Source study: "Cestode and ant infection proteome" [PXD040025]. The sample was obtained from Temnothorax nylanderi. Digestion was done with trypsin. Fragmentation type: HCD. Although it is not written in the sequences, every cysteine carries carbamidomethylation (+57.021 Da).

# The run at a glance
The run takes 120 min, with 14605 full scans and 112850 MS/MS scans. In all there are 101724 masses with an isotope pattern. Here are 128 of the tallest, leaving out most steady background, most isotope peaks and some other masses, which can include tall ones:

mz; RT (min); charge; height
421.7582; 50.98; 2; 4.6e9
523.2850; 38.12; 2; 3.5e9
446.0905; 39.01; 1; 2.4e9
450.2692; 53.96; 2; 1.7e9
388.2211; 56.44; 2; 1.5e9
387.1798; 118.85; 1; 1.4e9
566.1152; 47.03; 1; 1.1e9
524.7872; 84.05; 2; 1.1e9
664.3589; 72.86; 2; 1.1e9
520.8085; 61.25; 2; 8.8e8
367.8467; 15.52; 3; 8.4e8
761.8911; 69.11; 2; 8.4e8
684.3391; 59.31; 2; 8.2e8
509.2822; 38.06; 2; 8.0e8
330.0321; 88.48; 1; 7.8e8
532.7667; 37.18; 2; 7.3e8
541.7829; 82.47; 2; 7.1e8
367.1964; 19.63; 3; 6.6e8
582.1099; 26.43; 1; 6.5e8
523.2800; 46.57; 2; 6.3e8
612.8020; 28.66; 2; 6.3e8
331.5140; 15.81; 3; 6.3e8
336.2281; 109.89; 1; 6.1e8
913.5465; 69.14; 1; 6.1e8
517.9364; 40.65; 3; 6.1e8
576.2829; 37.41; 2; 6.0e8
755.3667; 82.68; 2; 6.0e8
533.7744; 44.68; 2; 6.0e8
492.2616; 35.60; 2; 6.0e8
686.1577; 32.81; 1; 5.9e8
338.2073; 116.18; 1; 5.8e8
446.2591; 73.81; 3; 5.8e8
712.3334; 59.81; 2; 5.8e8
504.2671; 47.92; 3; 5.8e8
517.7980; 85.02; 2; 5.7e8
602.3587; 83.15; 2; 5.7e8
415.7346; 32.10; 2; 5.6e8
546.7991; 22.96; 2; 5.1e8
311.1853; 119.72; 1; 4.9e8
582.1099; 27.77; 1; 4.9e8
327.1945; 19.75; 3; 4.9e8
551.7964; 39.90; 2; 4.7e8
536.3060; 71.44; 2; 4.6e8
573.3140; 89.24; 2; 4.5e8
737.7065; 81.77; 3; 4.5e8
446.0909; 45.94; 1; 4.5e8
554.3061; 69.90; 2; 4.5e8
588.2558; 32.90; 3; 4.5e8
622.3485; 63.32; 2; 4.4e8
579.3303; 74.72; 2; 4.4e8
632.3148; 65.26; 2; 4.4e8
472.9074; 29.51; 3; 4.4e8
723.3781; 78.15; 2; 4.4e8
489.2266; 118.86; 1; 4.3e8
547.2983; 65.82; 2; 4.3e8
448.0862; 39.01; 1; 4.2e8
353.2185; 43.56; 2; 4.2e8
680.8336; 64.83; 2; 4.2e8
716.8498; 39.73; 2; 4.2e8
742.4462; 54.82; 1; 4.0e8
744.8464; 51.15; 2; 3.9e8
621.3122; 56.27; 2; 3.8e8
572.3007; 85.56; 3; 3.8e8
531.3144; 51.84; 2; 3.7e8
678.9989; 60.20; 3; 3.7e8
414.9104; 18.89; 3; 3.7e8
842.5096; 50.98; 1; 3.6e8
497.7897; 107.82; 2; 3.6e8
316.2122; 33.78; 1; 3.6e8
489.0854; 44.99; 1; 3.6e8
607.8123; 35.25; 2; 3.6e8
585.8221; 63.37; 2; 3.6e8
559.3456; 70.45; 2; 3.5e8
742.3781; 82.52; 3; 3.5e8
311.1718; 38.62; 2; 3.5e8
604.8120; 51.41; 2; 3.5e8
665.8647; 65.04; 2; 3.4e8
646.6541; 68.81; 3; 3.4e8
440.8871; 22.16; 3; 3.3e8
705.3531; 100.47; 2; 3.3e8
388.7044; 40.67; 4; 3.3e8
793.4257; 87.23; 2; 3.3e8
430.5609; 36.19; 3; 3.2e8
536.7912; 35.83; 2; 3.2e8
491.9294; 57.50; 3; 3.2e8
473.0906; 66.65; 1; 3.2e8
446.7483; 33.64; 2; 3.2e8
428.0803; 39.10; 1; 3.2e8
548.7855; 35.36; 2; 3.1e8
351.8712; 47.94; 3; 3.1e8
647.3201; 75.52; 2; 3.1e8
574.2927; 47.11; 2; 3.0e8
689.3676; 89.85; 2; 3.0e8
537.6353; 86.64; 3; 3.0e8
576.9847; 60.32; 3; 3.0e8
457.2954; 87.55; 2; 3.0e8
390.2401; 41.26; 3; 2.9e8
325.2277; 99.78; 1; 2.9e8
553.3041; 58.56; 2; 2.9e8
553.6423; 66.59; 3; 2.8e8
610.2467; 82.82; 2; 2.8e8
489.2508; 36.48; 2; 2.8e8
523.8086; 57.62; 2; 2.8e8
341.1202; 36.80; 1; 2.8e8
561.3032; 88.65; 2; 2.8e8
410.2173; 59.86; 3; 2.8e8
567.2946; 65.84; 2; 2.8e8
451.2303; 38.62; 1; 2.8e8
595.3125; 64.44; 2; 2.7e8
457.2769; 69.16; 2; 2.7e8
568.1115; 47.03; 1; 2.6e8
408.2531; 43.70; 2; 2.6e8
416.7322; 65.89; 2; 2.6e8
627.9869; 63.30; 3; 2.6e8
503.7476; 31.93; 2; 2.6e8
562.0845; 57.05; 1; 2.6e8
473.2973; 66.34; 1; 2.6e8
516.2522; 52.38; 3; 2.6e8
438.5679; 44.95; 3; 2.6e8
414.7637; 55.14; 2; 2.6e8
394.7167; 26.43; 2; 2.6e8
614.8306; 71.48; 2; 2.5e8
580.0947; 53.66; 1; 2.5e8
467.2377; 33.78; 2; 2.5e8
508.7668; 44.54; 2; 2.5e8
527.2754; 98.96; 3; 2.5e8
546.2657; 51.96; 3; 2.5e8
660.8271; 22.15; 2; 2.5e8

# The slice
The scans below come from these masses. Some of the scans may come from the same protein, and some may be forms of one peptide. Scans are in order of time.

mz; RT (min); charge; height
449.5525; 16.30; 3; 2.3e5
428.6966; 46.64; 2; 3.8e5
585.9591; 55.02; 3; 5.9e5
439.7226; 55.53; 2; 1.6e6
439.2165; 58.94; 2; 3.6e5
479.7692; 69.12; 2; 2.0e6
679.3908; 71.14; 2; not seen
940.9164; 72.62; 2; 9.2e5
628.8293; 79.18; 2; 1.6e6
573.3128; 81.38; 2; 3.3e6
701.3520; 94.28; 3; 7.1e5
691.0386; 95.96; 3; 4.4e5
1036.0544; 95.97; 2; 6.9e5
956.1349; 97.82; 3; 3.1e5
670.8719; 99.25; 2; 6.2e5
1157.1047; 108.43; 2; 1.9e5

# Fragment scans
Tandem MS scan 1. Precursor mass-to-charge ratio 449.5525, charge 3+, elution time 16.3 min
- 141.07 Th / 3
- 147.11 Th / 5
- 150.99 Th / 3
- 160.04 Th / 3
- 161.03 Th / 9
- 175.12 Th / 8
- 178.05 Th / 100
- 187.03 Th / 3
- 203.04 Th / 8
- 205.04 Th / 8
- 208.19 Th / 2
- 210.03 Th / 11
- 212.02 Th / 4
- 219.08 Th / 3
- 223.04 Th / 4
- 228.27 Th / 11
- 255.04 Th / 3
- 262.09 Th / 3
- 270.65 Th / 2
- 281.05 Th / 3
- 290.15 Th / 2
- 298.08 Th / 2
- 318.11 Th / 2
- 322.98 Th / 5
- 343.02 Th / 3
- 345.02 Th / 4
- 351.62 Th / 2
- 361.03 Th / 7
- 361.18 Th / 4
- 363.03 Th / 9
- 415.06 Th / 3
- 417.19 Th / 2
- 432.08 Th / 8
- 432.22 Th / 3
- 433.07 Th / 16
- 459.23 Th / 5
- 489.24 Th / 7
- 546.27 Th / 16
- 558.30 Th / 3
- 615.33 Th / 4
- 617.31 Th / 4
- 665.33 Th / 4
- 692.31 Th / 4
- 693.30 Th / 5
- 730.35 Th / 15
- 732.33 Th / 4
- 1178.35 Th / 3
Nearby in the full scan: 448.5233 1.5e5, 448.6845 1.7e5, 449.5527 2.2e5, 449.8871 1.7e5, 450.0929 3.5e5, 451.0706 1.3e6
Candidates: {"SRGGTVGDAGGAADR": 0.99}
Assigned peaks:
| m/z | ion |
|---|---|
| 175.12 | y1 |
| 270.65 | b6-H2O++ |
| 290.15 | y2 |
| 361.18 | y3 |
| 432.22 | y4 |
| 459.23 | b5 |
| 489.24 | y5 |
| 546.27 | y6 |
| 558.30 | b6 |
| 615.33 | b7 |
| 617.31 | y7 |
| 730.35 | b8 |
| 732.33 | y8 |

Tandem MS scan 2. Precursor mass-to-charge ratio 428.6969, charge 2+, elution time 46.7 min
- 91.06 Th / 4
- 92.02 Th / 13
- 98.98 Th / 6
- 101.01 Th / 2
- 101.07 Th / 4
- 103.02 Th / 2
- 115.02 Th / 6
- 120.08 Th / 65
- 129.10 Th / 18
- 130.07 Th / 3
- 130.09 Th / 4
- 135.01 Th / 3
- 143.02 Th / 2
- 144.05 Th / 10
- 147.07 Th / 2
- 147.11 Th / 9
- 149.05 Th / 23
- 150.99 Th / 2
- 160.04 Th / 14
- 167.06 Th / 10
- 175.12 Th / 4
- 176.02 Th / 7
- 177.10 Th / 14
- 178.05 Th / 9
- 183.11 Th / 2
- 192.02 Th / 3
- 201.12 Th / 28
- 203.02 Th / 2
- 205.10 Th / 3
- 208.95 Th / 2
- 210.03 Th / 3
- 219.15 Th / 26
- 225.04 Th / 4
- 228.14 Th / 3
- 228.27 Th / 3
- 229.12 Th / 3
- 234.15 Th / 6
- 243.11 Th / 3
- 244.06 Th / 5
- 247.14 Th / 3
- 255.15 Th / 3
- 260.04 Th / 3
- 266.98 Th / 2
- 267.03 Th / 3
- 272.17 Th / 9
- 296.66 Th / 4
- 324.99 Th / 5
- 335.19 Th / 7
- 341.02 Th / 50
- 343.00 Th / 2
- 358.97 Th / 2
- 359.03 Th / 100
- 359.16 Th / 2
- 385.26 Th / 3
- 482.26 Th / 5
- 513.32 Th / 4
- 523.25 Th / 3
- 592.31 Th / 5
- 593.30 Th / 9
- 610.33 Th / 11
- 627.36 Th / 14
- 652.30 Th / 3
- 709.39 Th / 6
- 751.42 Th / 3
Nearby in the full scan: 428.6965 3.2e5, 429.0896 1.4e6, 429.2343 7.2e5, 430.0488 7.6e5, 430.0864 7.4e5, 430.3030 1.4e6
Candidates: {"GFEFNDK": 0.35}
Assigned peaks:
| m/z | ion |
|---|---|
| 120.08 | imm(F) |
| 129.10 | y1-H2O |
| 130.09 | y1-NH3 |
| 147.11 | y1 |
| 177.10 | a2 |
| 205.10 | b2 |
| 359.16 | y3-NH3 |
| 523.25 | y4 |
| 652.30 | y5 |

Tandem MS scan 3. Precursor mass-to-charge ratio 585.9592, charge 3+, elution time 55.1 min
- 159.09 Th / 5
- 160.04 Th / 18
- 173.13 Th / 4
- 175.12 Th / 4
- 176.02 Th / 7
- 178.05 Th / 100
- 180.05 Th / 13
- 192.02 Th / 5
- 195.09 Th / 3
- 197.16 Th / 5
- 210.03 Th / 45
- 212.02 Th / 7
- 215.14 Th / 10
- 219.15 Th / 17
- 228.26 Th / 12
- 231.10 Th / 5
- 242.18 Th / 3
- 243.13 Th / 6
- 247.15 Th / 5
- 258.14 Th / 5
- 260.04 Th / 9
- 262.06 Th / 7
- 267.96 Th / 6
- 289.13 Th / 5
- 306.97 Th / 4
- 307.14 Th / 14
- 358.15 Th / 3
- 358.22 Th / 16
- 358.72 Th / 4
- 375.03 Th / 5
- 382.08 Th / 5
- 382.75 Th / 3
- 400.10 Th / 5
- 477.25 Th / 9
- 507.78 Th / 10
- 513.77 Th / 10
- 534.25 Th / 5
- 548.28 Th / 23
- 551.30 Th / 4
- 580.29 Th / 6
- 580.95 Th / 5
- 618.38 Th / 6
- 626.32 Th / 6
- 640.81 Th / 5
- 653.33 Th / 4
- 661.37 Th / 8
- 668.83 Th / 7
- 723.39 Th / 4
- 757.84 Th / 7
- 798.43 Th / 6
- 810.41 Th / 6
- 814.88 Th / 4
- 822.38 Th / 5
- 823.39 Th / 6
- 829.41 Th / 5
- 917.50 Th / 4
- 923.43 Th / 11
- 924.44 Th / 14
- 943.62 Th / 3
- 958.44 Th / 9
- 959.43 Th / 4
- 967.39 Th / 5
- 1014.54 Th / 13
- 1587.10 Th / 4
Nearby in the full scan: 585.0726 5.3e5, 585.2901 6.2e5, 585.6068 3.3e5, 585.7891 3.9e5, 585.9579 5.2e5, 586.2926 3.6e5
Candidates: {"KLEEEAEEHLAGLCK": 0.99}
Assigned peaks:
| m/z | ion |
|---|---|
| 242.18 | b2 |
| 289.13 | y2-H2O |
| 307.14 | y2 |
| 477.25 | y4 |
| 548.28 | y5 |
| 580.29 | p-NH3+++ |
| 661.37 | y6 |
| 668.83 | b12++ |
| 757.84 | y13++ |
| 798.43 | y7 |
| 829.41 | b7 |
| 958.44 | b8 |

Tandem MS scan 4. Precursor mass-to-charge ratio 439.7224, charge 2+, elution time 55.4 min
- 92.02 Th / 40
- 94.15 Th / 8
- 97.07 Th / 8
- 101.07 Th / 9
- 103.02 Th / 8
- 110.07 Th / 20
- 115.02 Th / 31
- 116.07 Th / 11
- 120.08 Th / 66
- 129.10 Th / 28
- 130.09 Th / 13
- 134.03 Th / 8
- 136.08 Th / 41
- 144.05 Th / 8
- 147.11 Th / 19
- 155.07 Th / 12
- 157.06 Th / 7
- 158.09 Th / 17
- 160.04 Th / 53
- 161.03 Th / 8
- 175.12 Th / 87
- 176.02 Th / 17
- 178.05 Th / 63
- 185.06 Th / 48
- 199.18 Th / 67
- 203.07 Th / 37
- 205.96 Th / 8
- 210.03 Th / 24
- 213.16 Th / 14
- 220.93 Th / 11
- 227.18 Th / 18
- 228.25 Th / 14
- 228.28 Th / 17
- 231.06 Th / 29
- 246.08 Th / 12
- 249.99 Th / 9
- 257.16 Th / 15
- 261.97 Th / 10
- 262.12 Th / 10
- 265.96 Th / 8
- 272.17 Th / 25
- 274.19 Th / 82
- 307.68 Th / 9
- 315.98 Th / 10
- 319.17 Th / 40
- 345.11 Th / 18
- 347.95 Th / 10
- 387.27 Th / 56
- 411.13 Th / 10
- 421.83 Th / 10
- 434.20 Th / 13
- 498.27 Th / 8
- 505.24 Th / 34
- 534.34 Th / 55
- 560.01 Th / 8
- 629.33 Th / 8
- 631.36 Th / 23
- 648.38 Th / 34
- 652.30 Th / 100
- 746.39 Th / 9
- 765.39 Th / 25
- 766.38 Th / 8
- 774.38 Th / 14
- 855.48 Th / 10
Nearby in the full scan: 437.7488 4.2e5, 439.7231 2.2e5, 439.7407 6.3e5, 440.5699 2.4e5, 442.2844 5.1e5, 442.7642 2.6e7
Candidates: {"DDNFIVR": 0.99}
Assigned peaks:
| m/z | ion |
|---|---|
| 120.08 | imm(F) |
| 158.09 | y1-NH3 |
| 175.12 | y1 |
| 203.07 | a2 |
| 231.06 | b2 |
| 257.16 | y2-NH3 |
| 274.19 | y2 |
| 345.11 | b3 |
| 387.27 | y3 |
| 534.34 | y4 |
| 631.36 | y5-NH3 |
| 648.38 | y5 |

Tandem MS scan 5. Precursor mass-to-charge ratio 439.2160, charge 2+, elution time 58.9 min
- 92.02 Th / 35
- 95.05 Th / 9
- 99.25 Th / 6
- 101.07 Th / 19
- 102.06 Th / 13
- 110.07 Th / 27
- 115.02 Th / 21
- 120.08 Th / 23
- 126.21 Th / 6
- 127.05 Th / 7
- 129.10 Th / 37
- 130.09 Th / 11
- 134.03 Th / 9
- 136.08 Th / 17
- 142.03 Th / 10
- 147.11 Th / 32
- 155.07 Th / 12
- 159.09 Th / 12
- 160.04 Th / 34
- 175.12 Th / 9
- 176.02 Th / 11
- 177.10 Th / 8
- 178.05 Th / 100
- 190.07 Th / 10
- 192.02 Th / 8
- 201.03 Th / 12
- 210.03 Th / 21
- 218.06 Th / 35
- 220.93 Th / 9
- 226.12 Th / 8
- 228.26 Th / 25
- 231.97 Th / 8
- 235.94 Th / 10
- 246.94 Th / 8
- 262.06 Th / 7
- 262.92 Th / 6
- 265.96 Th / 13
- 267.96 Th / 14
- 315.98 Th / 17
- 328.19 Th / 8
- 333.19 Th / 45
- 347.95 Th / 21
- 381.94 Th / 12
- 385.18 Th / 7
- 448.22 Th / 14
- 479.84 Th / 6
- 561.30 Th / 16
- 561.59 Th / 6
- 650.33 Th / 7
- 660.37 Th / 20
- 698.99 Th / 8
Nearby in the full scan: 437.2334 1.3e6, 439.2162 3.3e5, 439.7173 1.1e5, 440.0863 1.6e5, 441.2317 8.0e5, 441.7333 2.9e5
Candidates: {"GCVIDWK": 0.99}
Assigned peaks:
| m/z | ion |
|---|---|
| 129.10 | y1-H2O |
| 130.09 | y1-NH3 |
| 147.11 | y1 |
| 159.09 | imm(W) |
| 190.07 | a2 |
| 218.06 | b2 |
| 328.19 | int(VID) |
| 333.19 | y2 |
| 448.22 | y3 |
| 561.30 | y4 |
| 660.37 | y5 |

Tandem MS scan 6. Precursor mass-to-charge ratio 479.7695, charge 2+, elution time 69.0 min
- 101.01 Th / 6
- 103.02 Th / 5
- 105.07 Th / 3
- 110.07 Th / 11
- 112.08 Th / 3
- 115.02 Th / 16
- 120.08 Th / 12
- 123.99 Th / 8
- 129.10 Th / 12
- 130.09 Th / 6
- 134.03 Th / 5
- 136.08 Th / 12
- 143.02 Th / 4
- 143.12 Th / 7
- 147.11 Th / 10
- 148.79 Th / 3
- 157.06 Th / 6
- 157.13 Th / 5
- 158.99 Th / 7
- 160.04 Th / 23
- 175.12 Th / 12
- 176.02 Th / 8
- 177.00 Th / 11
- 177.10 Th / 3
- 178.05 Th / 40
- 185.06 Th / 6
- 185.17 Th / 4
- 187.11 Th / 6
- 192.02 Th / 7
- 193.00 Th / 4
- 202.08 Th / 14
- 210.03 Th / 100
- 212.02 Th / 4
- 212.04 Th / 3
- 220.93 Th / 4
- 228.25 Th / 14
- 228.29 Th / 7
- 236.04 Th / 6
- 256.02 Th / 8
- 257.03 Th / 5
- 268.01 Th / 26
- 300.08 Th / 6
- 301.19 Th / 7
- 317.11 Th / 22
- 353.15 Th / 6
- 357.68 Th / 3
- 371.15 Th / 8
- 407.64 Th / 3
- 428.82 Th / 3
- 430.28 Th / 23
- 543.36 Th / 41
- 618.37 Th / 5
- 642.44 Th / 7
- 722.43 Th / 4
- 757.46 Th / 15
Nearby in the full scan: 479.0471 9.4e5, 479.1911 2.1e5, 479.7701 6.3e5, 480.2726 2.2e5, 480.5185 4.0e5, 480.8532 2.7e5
Candidates: {"SNDVLAALR": 0.99}
Assigned peaks:
| m/z | ion |
|---|---|
| 175.12 | y1 |
| 185.06 | b2-NH3 |
| 202.08 | b2 |
| 300.08 | b3-NH3 |
| 317.11 | b3 |
| 430.28 | y4 |
| 543.36 | y5 |
| 642.44 | y6 |
| 757.46 | y7 |

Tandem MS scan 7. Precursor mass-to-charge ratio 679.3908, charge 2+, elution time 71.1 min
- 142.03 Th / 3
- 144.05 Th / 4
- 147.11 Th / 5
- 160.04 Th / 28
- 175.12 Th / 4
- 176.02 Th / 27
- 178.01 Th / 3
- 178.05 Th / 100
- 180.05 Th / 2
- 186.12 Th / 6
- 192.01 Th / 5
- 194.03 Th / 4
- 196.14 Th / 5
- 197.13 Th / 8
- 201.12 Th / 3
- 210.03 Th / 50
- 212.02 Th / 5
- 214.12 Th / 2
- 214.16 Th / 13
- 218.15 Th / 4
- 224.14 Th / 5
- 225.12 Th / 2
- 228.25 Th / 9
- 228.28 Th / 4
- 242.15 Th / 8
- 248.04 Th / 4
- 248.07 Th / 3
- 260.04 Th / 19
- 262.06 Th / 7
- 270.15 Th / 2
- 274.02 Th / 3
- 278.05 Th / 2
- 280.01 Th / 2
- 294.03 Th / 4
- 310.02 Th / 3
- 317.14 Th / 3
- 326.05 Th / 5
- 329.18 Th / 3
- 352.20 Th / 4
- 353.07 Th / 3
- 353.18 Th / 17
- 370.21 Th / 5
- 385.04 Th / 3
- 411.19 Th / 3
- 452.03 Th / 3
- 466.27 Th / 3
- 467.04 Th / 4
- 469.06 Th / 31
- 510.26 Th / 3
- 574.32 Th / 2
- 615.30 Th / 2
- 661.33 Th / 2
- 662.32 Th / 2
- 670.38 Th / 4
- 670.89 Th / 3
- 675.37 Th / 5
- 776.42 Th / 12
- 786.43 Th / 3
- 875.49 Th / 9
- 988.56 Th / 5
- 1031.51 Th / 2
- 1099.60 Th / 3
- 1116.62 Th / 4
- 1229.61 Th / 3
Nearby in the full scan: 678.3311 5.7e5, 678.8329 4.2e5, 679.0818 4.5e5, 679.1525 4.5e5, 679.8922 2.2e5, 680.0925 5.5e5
Candidates: {"QLQLVTTNIEAK": 0.99}
Assigned peaks:
| m/z | ion |
|---|---|
| 147.11 | y1 |
| 201.12 | y2-NH3 |
| 214.16 | a2 |
| 218.15 | y2 |
| 224.14 | b2-H2O |
| 225.12 | b2-NH3 |
| 242.15 | b2 |
| 329.18 | y3-H2O |
| 352.20 | b3-H2O |
| 353.18 | b3-NH3 |
| 370.21 | b3 |
| 466.27 | b4-NH3 |
| 574.32 | y5 |
| 670.38 | p-H2O++ |
| 675.37 | y6 |
| 776.42 | y7 |
| 875.49 | y8 |
| 988.56 | y9 |
| 1099.60 | y10-NH3 |
| 1116.62 | y10 |

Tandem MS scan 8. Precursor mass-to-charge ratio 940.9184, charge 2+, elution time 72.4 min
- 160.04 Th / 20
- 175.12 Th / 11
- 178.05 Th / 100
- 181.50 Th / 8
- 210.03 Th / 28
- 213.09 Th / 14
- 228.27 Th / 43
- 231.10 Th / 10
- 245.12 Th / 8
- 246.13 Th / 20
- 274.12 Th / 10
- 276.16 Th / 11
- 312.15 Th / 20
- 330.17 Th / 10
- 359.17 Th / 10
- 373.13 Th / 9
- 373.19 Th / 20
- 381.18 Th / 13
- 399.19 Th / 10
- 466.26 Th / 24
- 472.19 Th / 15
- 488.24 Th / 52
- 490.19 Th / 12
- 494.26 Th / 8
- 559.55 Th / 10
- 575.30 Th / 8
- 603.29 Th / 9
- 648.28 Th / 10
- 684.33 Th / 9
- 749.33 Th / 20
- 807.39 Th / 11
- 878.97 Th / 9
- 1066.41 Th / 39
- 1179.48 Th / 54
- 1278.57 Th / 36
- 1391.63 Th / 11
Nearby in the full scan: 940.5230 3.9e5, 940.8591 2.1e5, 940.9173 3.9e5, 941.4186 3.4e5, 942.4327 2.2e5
Candidates: {"ETVCIVLSDDTCPDEK": 0.99}
Assigned peaks:
| m/z | ion |
|---|---|
| 213.09 | b2-H2O |
| 231.10 | b2 |
| 246.13 | int(CI-CO) |
| 274.12 | int(CI) |
| 276.16 | y2 |
| 312.15 | b3-H2O |
| 330.17 | b3 |
| 373.19 | int(VCI) |
| 472.19 | b4-H2O |
| 488.24 | y4 |
| 490.19 | b4 |
| 648.28 | y5 |
| 684.33 | b6-H2O |
| 749.33 | y6 |
| 1066.41 | y9 |
| 1179.48 | y10 |
| 1278.57 | y11 |
| 1391.63 | y12 |

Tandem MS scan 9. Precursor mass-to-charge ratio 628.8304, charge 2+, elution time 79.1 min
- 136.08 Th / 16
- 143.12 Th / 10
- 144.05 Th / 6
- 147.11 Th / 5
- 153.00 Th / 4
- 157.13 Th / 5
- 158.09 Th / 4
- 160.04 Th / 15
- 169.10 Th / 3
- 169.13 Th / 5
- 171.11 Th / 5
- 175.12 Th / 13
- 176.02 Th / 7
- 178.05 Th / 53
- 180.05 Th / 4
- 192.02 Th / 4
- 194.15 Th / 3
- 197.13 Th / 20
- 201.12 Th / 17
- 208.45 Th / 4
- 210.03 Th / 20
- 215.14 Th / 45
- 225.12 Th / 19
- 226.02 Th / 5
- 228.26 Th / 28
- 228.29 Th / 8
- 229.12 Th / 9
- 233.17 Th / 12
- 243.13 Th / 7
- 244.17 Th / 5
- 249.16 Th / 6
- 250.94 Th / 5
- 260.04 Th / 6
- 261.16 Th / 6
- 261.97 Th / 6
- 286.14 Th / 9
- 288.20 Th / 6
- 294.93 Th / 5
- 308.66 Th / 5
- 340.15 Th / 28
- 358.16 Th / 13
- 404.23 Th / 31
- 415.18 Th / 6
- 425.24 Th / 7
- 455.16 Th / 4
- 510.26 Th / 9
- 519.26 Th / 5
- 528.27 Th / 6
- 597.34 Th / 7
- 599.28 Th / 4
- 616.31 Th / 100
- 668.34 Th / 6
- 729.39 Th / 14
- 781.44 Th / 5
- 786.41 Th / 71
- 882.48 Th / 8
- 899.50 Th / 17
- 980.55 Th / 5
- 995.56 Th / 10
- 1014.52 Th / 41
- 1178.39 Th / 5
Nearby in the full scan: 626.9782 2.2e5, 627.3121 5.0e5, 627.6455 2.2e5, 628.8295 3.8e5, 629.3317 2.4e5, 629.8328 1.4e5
Candidates: {"EIDIGIPDATGR": 0.99}
Assigned peaks:
| m/z | ion |
|---|---|
| 143.12 | int(IG-CO) |
| 158.09 | y1-NH3 |
| 171.11 | int(IG) |
| 175.12 | y1 |
| 201.12 | int(ID-CO) |
| 215.14 | a2 |
| 225.12 | b2-H2O |
| 229.12 | int(ID) |
| 243.13 | b2 |
| 286.14 | int(DIG) |
| 308.66 | y6++ |
| 340.15 | b3-H2O |
| 358.16 | b3 |
| 404.23 | y4 |
| 510.26 | b5-H2O |
| 519.26 | y5 |
| 528.27 | b5 |
| 599.28 | y6-NH3 |
| 616.31 | y6 |
| 729.39 | y7 |
| 786.41 | y8 |
| 882.48 | y9-NH3 |
| 899.50 | y9 |
| 1014.52 | y10 |

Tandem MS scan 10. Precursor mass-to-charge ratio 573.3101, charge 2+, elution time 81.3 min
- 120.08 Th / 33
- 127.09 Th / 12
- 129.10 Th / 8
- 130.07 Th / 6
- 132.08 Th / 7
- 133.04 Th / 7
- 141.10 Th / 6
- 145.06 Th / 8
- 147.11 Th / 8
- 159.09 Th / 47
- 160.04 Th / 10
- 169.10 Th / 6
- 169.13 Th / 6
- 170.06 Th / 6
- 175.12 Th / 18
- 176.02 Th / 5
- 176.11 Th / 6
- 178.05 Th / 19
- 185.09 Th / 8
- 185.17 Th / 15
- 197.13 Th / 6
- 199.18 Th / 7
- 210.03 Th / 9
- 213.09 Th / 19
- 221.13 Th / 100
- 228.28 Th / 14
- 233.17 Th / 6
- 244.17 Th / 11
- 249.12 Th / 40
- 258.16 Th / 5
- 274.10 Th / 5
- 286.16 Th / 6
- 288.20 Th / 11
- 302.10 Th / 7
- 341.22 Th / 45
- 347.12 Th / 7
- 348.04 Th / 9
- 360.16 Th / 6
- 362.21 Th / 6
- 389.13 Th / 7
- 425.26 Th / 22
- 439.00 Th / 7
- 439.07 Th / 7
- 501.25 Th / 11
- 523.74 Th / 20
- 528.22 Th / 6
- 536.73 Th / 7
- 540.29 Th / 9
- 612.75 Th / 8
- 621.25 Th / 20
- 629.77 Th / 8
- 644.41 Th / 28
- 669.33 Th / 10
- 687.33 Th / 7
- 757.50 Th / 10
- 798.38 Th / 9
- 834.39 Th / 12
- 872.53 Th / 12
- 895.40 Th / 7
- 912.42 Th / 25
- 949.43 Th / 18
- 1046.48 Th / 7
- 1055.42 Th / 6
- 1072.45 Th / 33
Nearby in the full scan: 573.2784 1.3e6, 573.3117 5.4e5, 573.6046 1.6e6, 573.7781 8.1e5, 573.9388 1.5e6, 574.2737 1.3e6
Candidates: {"SGEDLATAILR": 0.90}
Assigned peaks:
| m/z | ion |
|---|---|
| 145.06 | b2 |
| 175.12 | y1 |
| 274.10 | b3 |
| 288.20 | y2 |
| 389.13 | b4 |
| 644.41 | y6 |
| 757.50 | y7 |
| 872.53 | y8 |
Further peaks fit a co-eluting peptide: VPDFWCPPK (2+, m/z 573.28): y1 147.11, b2 197.13, y2 244.17, y3 341.22, y4 501.25, y5 687.33, y7 949.43, y8 1046.48

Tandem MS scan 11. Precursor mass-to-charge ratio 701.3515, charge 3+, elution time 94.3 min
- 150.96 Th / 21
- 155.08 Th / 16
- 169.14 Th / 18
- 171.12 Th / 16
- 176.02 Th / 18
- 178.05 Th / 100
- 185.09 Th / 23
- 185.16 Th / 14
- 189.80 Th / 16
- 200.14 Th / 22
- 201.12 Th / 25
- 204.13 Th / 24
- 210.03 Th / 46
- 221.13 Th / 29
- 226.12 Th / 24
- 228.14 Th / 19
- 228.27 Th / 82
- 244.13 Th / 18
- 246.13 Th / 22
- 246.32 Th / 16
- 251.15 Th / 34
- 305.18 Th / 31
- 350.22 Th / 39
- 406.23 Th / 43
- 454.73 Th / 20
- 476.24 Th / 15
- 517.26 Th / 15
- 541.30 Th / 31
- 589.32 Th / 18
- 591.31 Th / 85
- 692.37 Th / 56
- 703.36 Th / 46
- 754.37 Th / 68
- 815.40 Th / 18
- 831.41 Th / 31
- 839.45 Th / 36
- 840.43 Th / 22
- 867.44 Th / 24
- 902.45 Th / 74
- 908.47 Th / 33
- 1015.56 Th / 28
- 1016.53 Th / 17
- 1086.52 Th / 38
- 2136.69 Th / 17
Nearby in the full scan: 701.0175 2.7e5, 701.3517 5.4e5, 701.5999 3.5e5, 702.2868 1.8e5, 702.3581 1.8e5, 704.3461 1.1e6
Candidates: {"IHVIDNFSCIAQNLDDVK as its M+1 isotope": 0.99}
Assigned peaks:
| m/z | ion |
|---|---|
| 251.15 | b2 |
| 350.22 | b3 |
| 454.73 | b8-H2O++ |
| 476.24 | y4 |
| 589.32 | y5 |
| 692.37 | b6 |
| 703.36 | y6 |
| 831.41 | y7 |
| 839.45 | b7 |
| 902.45 | y8 |
| 908.47 | b8-H2O |
| 1015.56 | y9 |
| 1086.52 | b9 |

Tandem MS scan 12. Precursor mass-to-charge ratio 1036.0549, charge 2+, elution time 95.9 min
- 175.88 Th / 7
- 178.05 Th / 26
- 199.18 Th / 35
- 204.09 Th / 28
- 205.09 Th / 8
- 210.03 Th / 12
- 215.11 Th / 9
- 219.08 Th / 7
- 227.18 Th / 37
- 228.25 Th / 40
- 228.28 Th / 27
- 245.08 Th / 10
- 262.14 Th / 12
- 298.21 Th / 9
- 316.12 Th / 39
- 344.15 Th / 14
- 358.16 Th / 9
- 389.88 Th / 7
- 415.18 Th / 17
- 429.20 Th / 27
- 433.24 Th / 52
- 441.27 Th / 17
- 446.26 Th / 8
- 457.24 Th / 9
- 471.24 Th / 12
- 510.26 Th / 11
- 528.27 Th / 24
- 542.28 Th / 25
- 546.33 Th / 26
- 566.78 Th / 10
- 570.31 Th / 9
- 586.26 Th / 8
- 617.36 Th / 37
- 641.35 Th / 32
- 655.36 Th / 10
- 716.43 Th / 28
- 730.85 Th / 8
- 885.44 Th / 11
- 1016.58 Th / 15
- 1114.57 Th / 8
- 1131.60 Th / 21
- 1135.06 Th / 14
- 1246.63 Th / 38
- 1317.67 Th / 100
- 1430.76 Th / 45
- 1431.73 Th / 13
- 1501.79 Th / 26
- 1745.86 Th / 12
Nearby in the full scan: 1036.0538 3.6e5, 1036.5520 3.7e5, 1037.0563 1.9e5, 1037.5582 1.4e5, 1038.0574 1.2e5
Candidates: {"LLVDEAIADDNSVVALSQAK": 0.99}
Assigned peaks:
| m/z | ion |
|---|---|
| 199.18 | a2 |
| 215.11 | int(VD) |
| 227.18 | b2 |
| 316.12 | int(DEA) |
| 344.15 | int(VDE) |
| 415.18 | int(VDEA) |
| 433.24 | y4 |
| 441.27 | b4 |
| 546.33 | y5 |
| 570.31 | b5 |
| 617.36 | y6 |
| 641.35 | b6 |
| 716.43 | y7 |
| 1016.58 | y10 |
| 1114.57 | y11-NH3 |
| 1131.60 | y11 |
| 1246.63 | y12 |
| 1317.67 | y13 |
| 1430.76 | y14 |
| 1501.79 | y15 |
| 1745.86 | y17 |

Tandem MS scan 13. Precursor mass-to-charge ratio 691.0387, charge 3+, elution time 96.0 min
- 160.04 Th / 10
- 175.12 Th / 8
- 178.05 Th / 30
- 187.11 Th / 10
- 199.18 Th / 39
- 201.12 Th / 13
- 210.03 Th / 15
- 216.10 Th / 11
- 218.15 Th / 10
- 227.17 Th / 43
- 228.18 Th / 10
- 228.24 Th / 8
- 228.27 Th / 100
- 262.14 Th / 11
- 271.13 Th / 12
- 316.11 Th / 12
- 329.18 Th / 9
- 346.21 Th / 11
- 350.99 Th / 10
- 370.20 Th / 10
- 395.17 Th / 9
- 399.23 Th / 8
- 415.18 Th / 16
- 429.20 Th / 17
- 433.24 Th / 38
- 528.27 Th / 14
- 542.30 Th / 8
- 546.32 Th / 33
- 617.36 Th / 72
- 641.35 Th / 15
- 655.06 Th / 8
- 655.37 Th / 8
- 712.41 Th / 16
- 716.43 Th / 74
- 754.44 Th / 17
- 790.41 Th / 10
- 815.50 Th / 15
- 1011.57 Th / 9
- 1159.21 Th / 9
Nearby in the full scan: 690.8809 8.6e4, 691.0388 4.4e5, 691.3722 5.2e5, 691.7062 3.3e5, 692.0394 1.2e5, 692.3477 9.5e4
Same neutral mass as scan 12, in a different charge state and at about the same time. The peaks in common include that scan's b2, b6, y4, y5, y6 and y7.
Candidates: {"LLVDEAIADDNSVVALSQAK": 0.99}
Assigned peaks:
| m/z | ion |
|---|---|
| 187.11 | int(SV) |
| 199.18 | a2 |
| 201.12 | y2-NH3 |
| 216.10 | int(SQ) |
| 218.15 | y2 |
| 227.17 | b2 |
| 228.18 | b2 13C |
| 316.11 | int(DEA) |
| 329.18 | y3-NH3 |
| 346.21 | y3 |
| 415.18 | int(VDEA) |
| 429.20 | int(DEAI) |
| 433.24 | y4 |
| 546.32 | y5 |
| 617.36 | y6 |
| 641.35 | b6 |
| 716.43 | y7 |
| 754.44 | b7 |
| 815.50 | y8 |

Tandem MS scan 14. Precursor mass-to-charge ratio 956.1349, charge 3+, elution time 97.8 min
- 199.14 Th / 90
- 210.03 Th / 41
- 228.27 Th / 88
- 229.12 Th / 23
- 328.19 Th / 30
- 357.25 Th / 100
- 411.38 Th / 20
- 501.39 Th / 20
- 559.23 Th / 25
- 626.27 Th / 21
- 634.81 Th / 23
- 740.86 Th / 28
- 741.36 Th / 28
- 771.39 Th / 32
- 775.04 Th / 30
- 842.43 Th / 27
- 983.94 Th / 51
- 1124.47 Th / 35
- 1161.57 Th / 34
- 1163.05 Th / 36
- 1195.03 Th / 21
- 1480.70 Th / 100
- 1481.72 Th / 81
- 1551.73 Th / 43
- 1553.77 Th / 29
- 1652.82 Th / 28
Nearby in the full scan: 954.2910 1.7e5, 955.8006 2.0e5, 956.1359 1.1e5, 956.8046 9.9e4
Candidates: {"VVETDPGPFCIVAPDTVIHCEGDPIK as its M+1 isotope": 0.90}
Assigned peaks:
| m/z | ion |
|---|---|
| 199.14 | b2 |
| 229.12 | int(VE) |
| 328.19 | b3 |
| 357.25 | y3 |
| 559.23 | int(PGPFC) |
| 634.81 | y11++ |
| 740.86 | y13++ |
| 741.36 | y13++ 13C |
| 1161.57 | y21++ |
| 1480.70 | y13 |
| 1551.73 | y14 |

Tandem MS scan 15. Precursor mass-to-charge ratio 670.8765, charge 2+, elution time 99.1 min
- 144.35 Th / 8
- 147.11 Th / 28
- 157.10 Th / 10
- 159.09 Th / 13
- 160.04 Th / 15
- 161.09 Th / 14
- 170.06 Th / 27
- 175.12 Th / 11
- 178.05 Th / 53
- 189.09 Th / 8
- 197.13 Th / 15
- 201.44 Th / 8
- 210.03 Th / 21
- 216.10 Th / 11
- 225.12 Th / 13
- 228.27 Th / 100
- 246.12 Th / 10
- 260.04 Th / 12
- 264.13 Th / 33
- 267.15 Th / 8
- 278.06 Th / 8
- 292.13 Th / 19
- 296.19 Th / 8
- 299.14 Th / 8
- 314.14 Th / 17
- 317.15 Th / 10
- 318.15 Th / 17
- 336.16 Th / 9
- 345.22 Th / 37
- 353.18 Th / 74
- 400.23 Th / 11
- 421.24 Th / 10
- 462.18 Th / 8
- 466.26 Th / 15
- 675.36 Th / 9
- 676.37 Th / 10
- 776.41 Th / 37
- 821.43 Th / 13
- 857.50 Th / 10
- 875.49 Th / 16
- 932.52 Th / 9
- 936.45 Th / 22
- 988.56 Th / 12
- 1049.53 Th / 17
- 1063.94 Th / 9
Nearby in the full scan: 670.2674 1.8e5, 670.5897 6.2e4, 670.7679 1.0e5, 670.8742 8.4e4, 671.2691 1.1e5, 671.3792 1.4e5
Against scan 7, this peptide measures about 17.03 Da lighter. Shared peaks include that scan's y1, y6, y7, y8 and y9. Moved by the same mass: scan 7's b2 to 225.12, b3 to 353.18.
Candidates: {"[Gln->pyro-Glu]-QLQLVTTNIEAK": 0.99}
Assigned peaks:
| m/z | ion |
|---|---|
| 147.11 | y1 |
| 197.13 | a2 |
| 225.12 | b2 |
| 299.14 | int(TTN-H2O) |
| 317.15 | int(TTN) |
| 336.16 | b3-NH3 |
| 353.18 | b3 |
| 466.26 | b4 |
| 675.36 | y6 |
| 776.41 | y7 |
| 875.49 | y8 |
| 988.56 | y9 |

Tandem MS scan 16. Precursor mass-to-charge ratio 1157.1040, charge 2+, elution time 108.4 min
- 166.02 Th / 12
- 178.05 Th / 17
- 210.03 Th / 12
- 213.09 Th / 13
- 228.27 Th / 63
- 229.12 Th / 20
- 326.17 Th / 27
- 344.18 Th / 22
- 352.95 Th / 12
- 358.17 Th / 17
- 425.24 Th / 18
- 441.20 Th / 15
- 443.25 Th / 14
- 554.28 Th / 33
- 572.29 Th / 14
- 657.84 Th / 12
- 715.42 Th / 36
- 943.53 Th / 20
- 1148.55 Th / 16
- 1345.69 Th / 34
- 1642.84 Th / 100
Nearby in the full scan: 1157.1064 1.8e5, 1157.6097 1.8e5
Candidates: {"ETIVEVPTVTWDDIGGLQNVK": 0.90}
Assigned peaks:
| m/z | ion |
|---|---|
| 213.09 | b2-H2O |
| 229.12 | int(VE) |
| 326.17 | b3-H2O |
| 344.18 | b3 |
| 425.24 | b4-H2O |
| 443.25 | b4 |
| 554.28 | b5-H2O |
| 572.29 | b5 |
| 715.42 | y7 |
| 943.53 | y9 |
| 1345.69 | y12 |
| 1642.84 | y15 |

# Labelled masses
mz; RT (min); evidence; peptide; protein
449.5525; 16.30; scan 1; SRGGTVGDAGGAADR; vesicle-fusing ATPase (A0A6J1QUW4)
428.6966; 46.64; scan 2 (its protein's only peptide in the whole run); GFEFNDK (only a guess); Protein lifeguard 1-like (A0A6J1PC51), if the peptide is right (rests on one peptide)
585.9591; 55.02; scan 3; KLEEEAEEHLAGLCK; Tubulin-folding cofactor B (A0A6J1PVT2)
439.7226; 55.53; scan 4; DDNFIVR; vesicle-fusing ATPase (A0A6J1QUW4)
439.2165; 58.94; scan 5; GCVIDWK; Nucleosome assembly protein 1-like 4 (A0A6J1PXT8)
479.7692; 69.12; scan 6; SNDVLAALR; Nucleosome assembly protein 1-like 4 (A0A6J1PXT8)
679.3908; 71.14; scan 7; QLQLVTTNIEAK; Nucleosome assembly protein 1-like 4 (A0A6J1PXT8)
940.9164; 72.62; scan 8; ETVCIVLSDDTCPDEK; vesicle-fusing ATPase (A0A6J1QUW4)
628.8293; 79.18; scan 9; EIDIGIPDATGR; vesicle-fusing ATPase (A0A6J1QUW4)
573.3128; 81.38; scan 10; SGEDLATAILR; vesicle-fusing ATPase (A0A6J1QUW4)
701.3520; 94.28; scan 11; IHVIDNFSCIAQNLDDVK as its M+1 isotope; Tubulin-folding cofactor B (A0A6J1PVT2)
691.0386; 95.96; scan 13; LLVDEAIADDNSVVALSQAK; vesicle-fusing ATPase (A0A6J1QUW4)
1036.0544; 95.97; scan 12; LLVDEAIADDNSVVALSQAK; vesicle-fusing ATPase (A0A6J1QUW4)
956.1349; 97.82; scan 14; VVETDPGPFCIVAPDTVIHCEGDPIK as its M+1 isotope; vesicle-fusing ATPase (A0A6J1QUW4)
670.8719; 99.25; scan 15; [Gln->pyro-Glu]-QLQLVTTNIEAK; Nucleosome assembly protein 1-like 4 (A0A6J1PXT8)
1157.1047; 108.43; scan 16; ETIVEVPTVTWDDIGGLQNVK; vesicle-fusing ATPase (A0A6J1QUW4)

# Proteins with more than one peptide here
- Scans 1, 4, 8, 9, 10, 12, 13, 14 and 16: 8 peptides of vesicle-fusing ATPase (LOC112462732, A0A6J1QUW4, Temnothorax curvispinosus). These scans cover residues 6-16, 24-43, 64-79, 147-153, 163-188, 364-375, 464-484 and 583-597 of its 801 residues.
- Scans 3 and 11: 2 peptides of Tubulin-folding cofactor B (LOC112455980, A0A6J1PVT2, Temnothorax curvispinosus). These scans cover residues 87-104 and 145-159 of its 244 residues.
- Scans 5, 6, 7 and 15: 3 peptides of Nucleosome assembly protein 1-like 4 (LOC112456410, A0A6J1PXT8, Temnothorax curvispinosus). These scans cover residues 30-38, 67-78 and 246-252 of its 382 residues.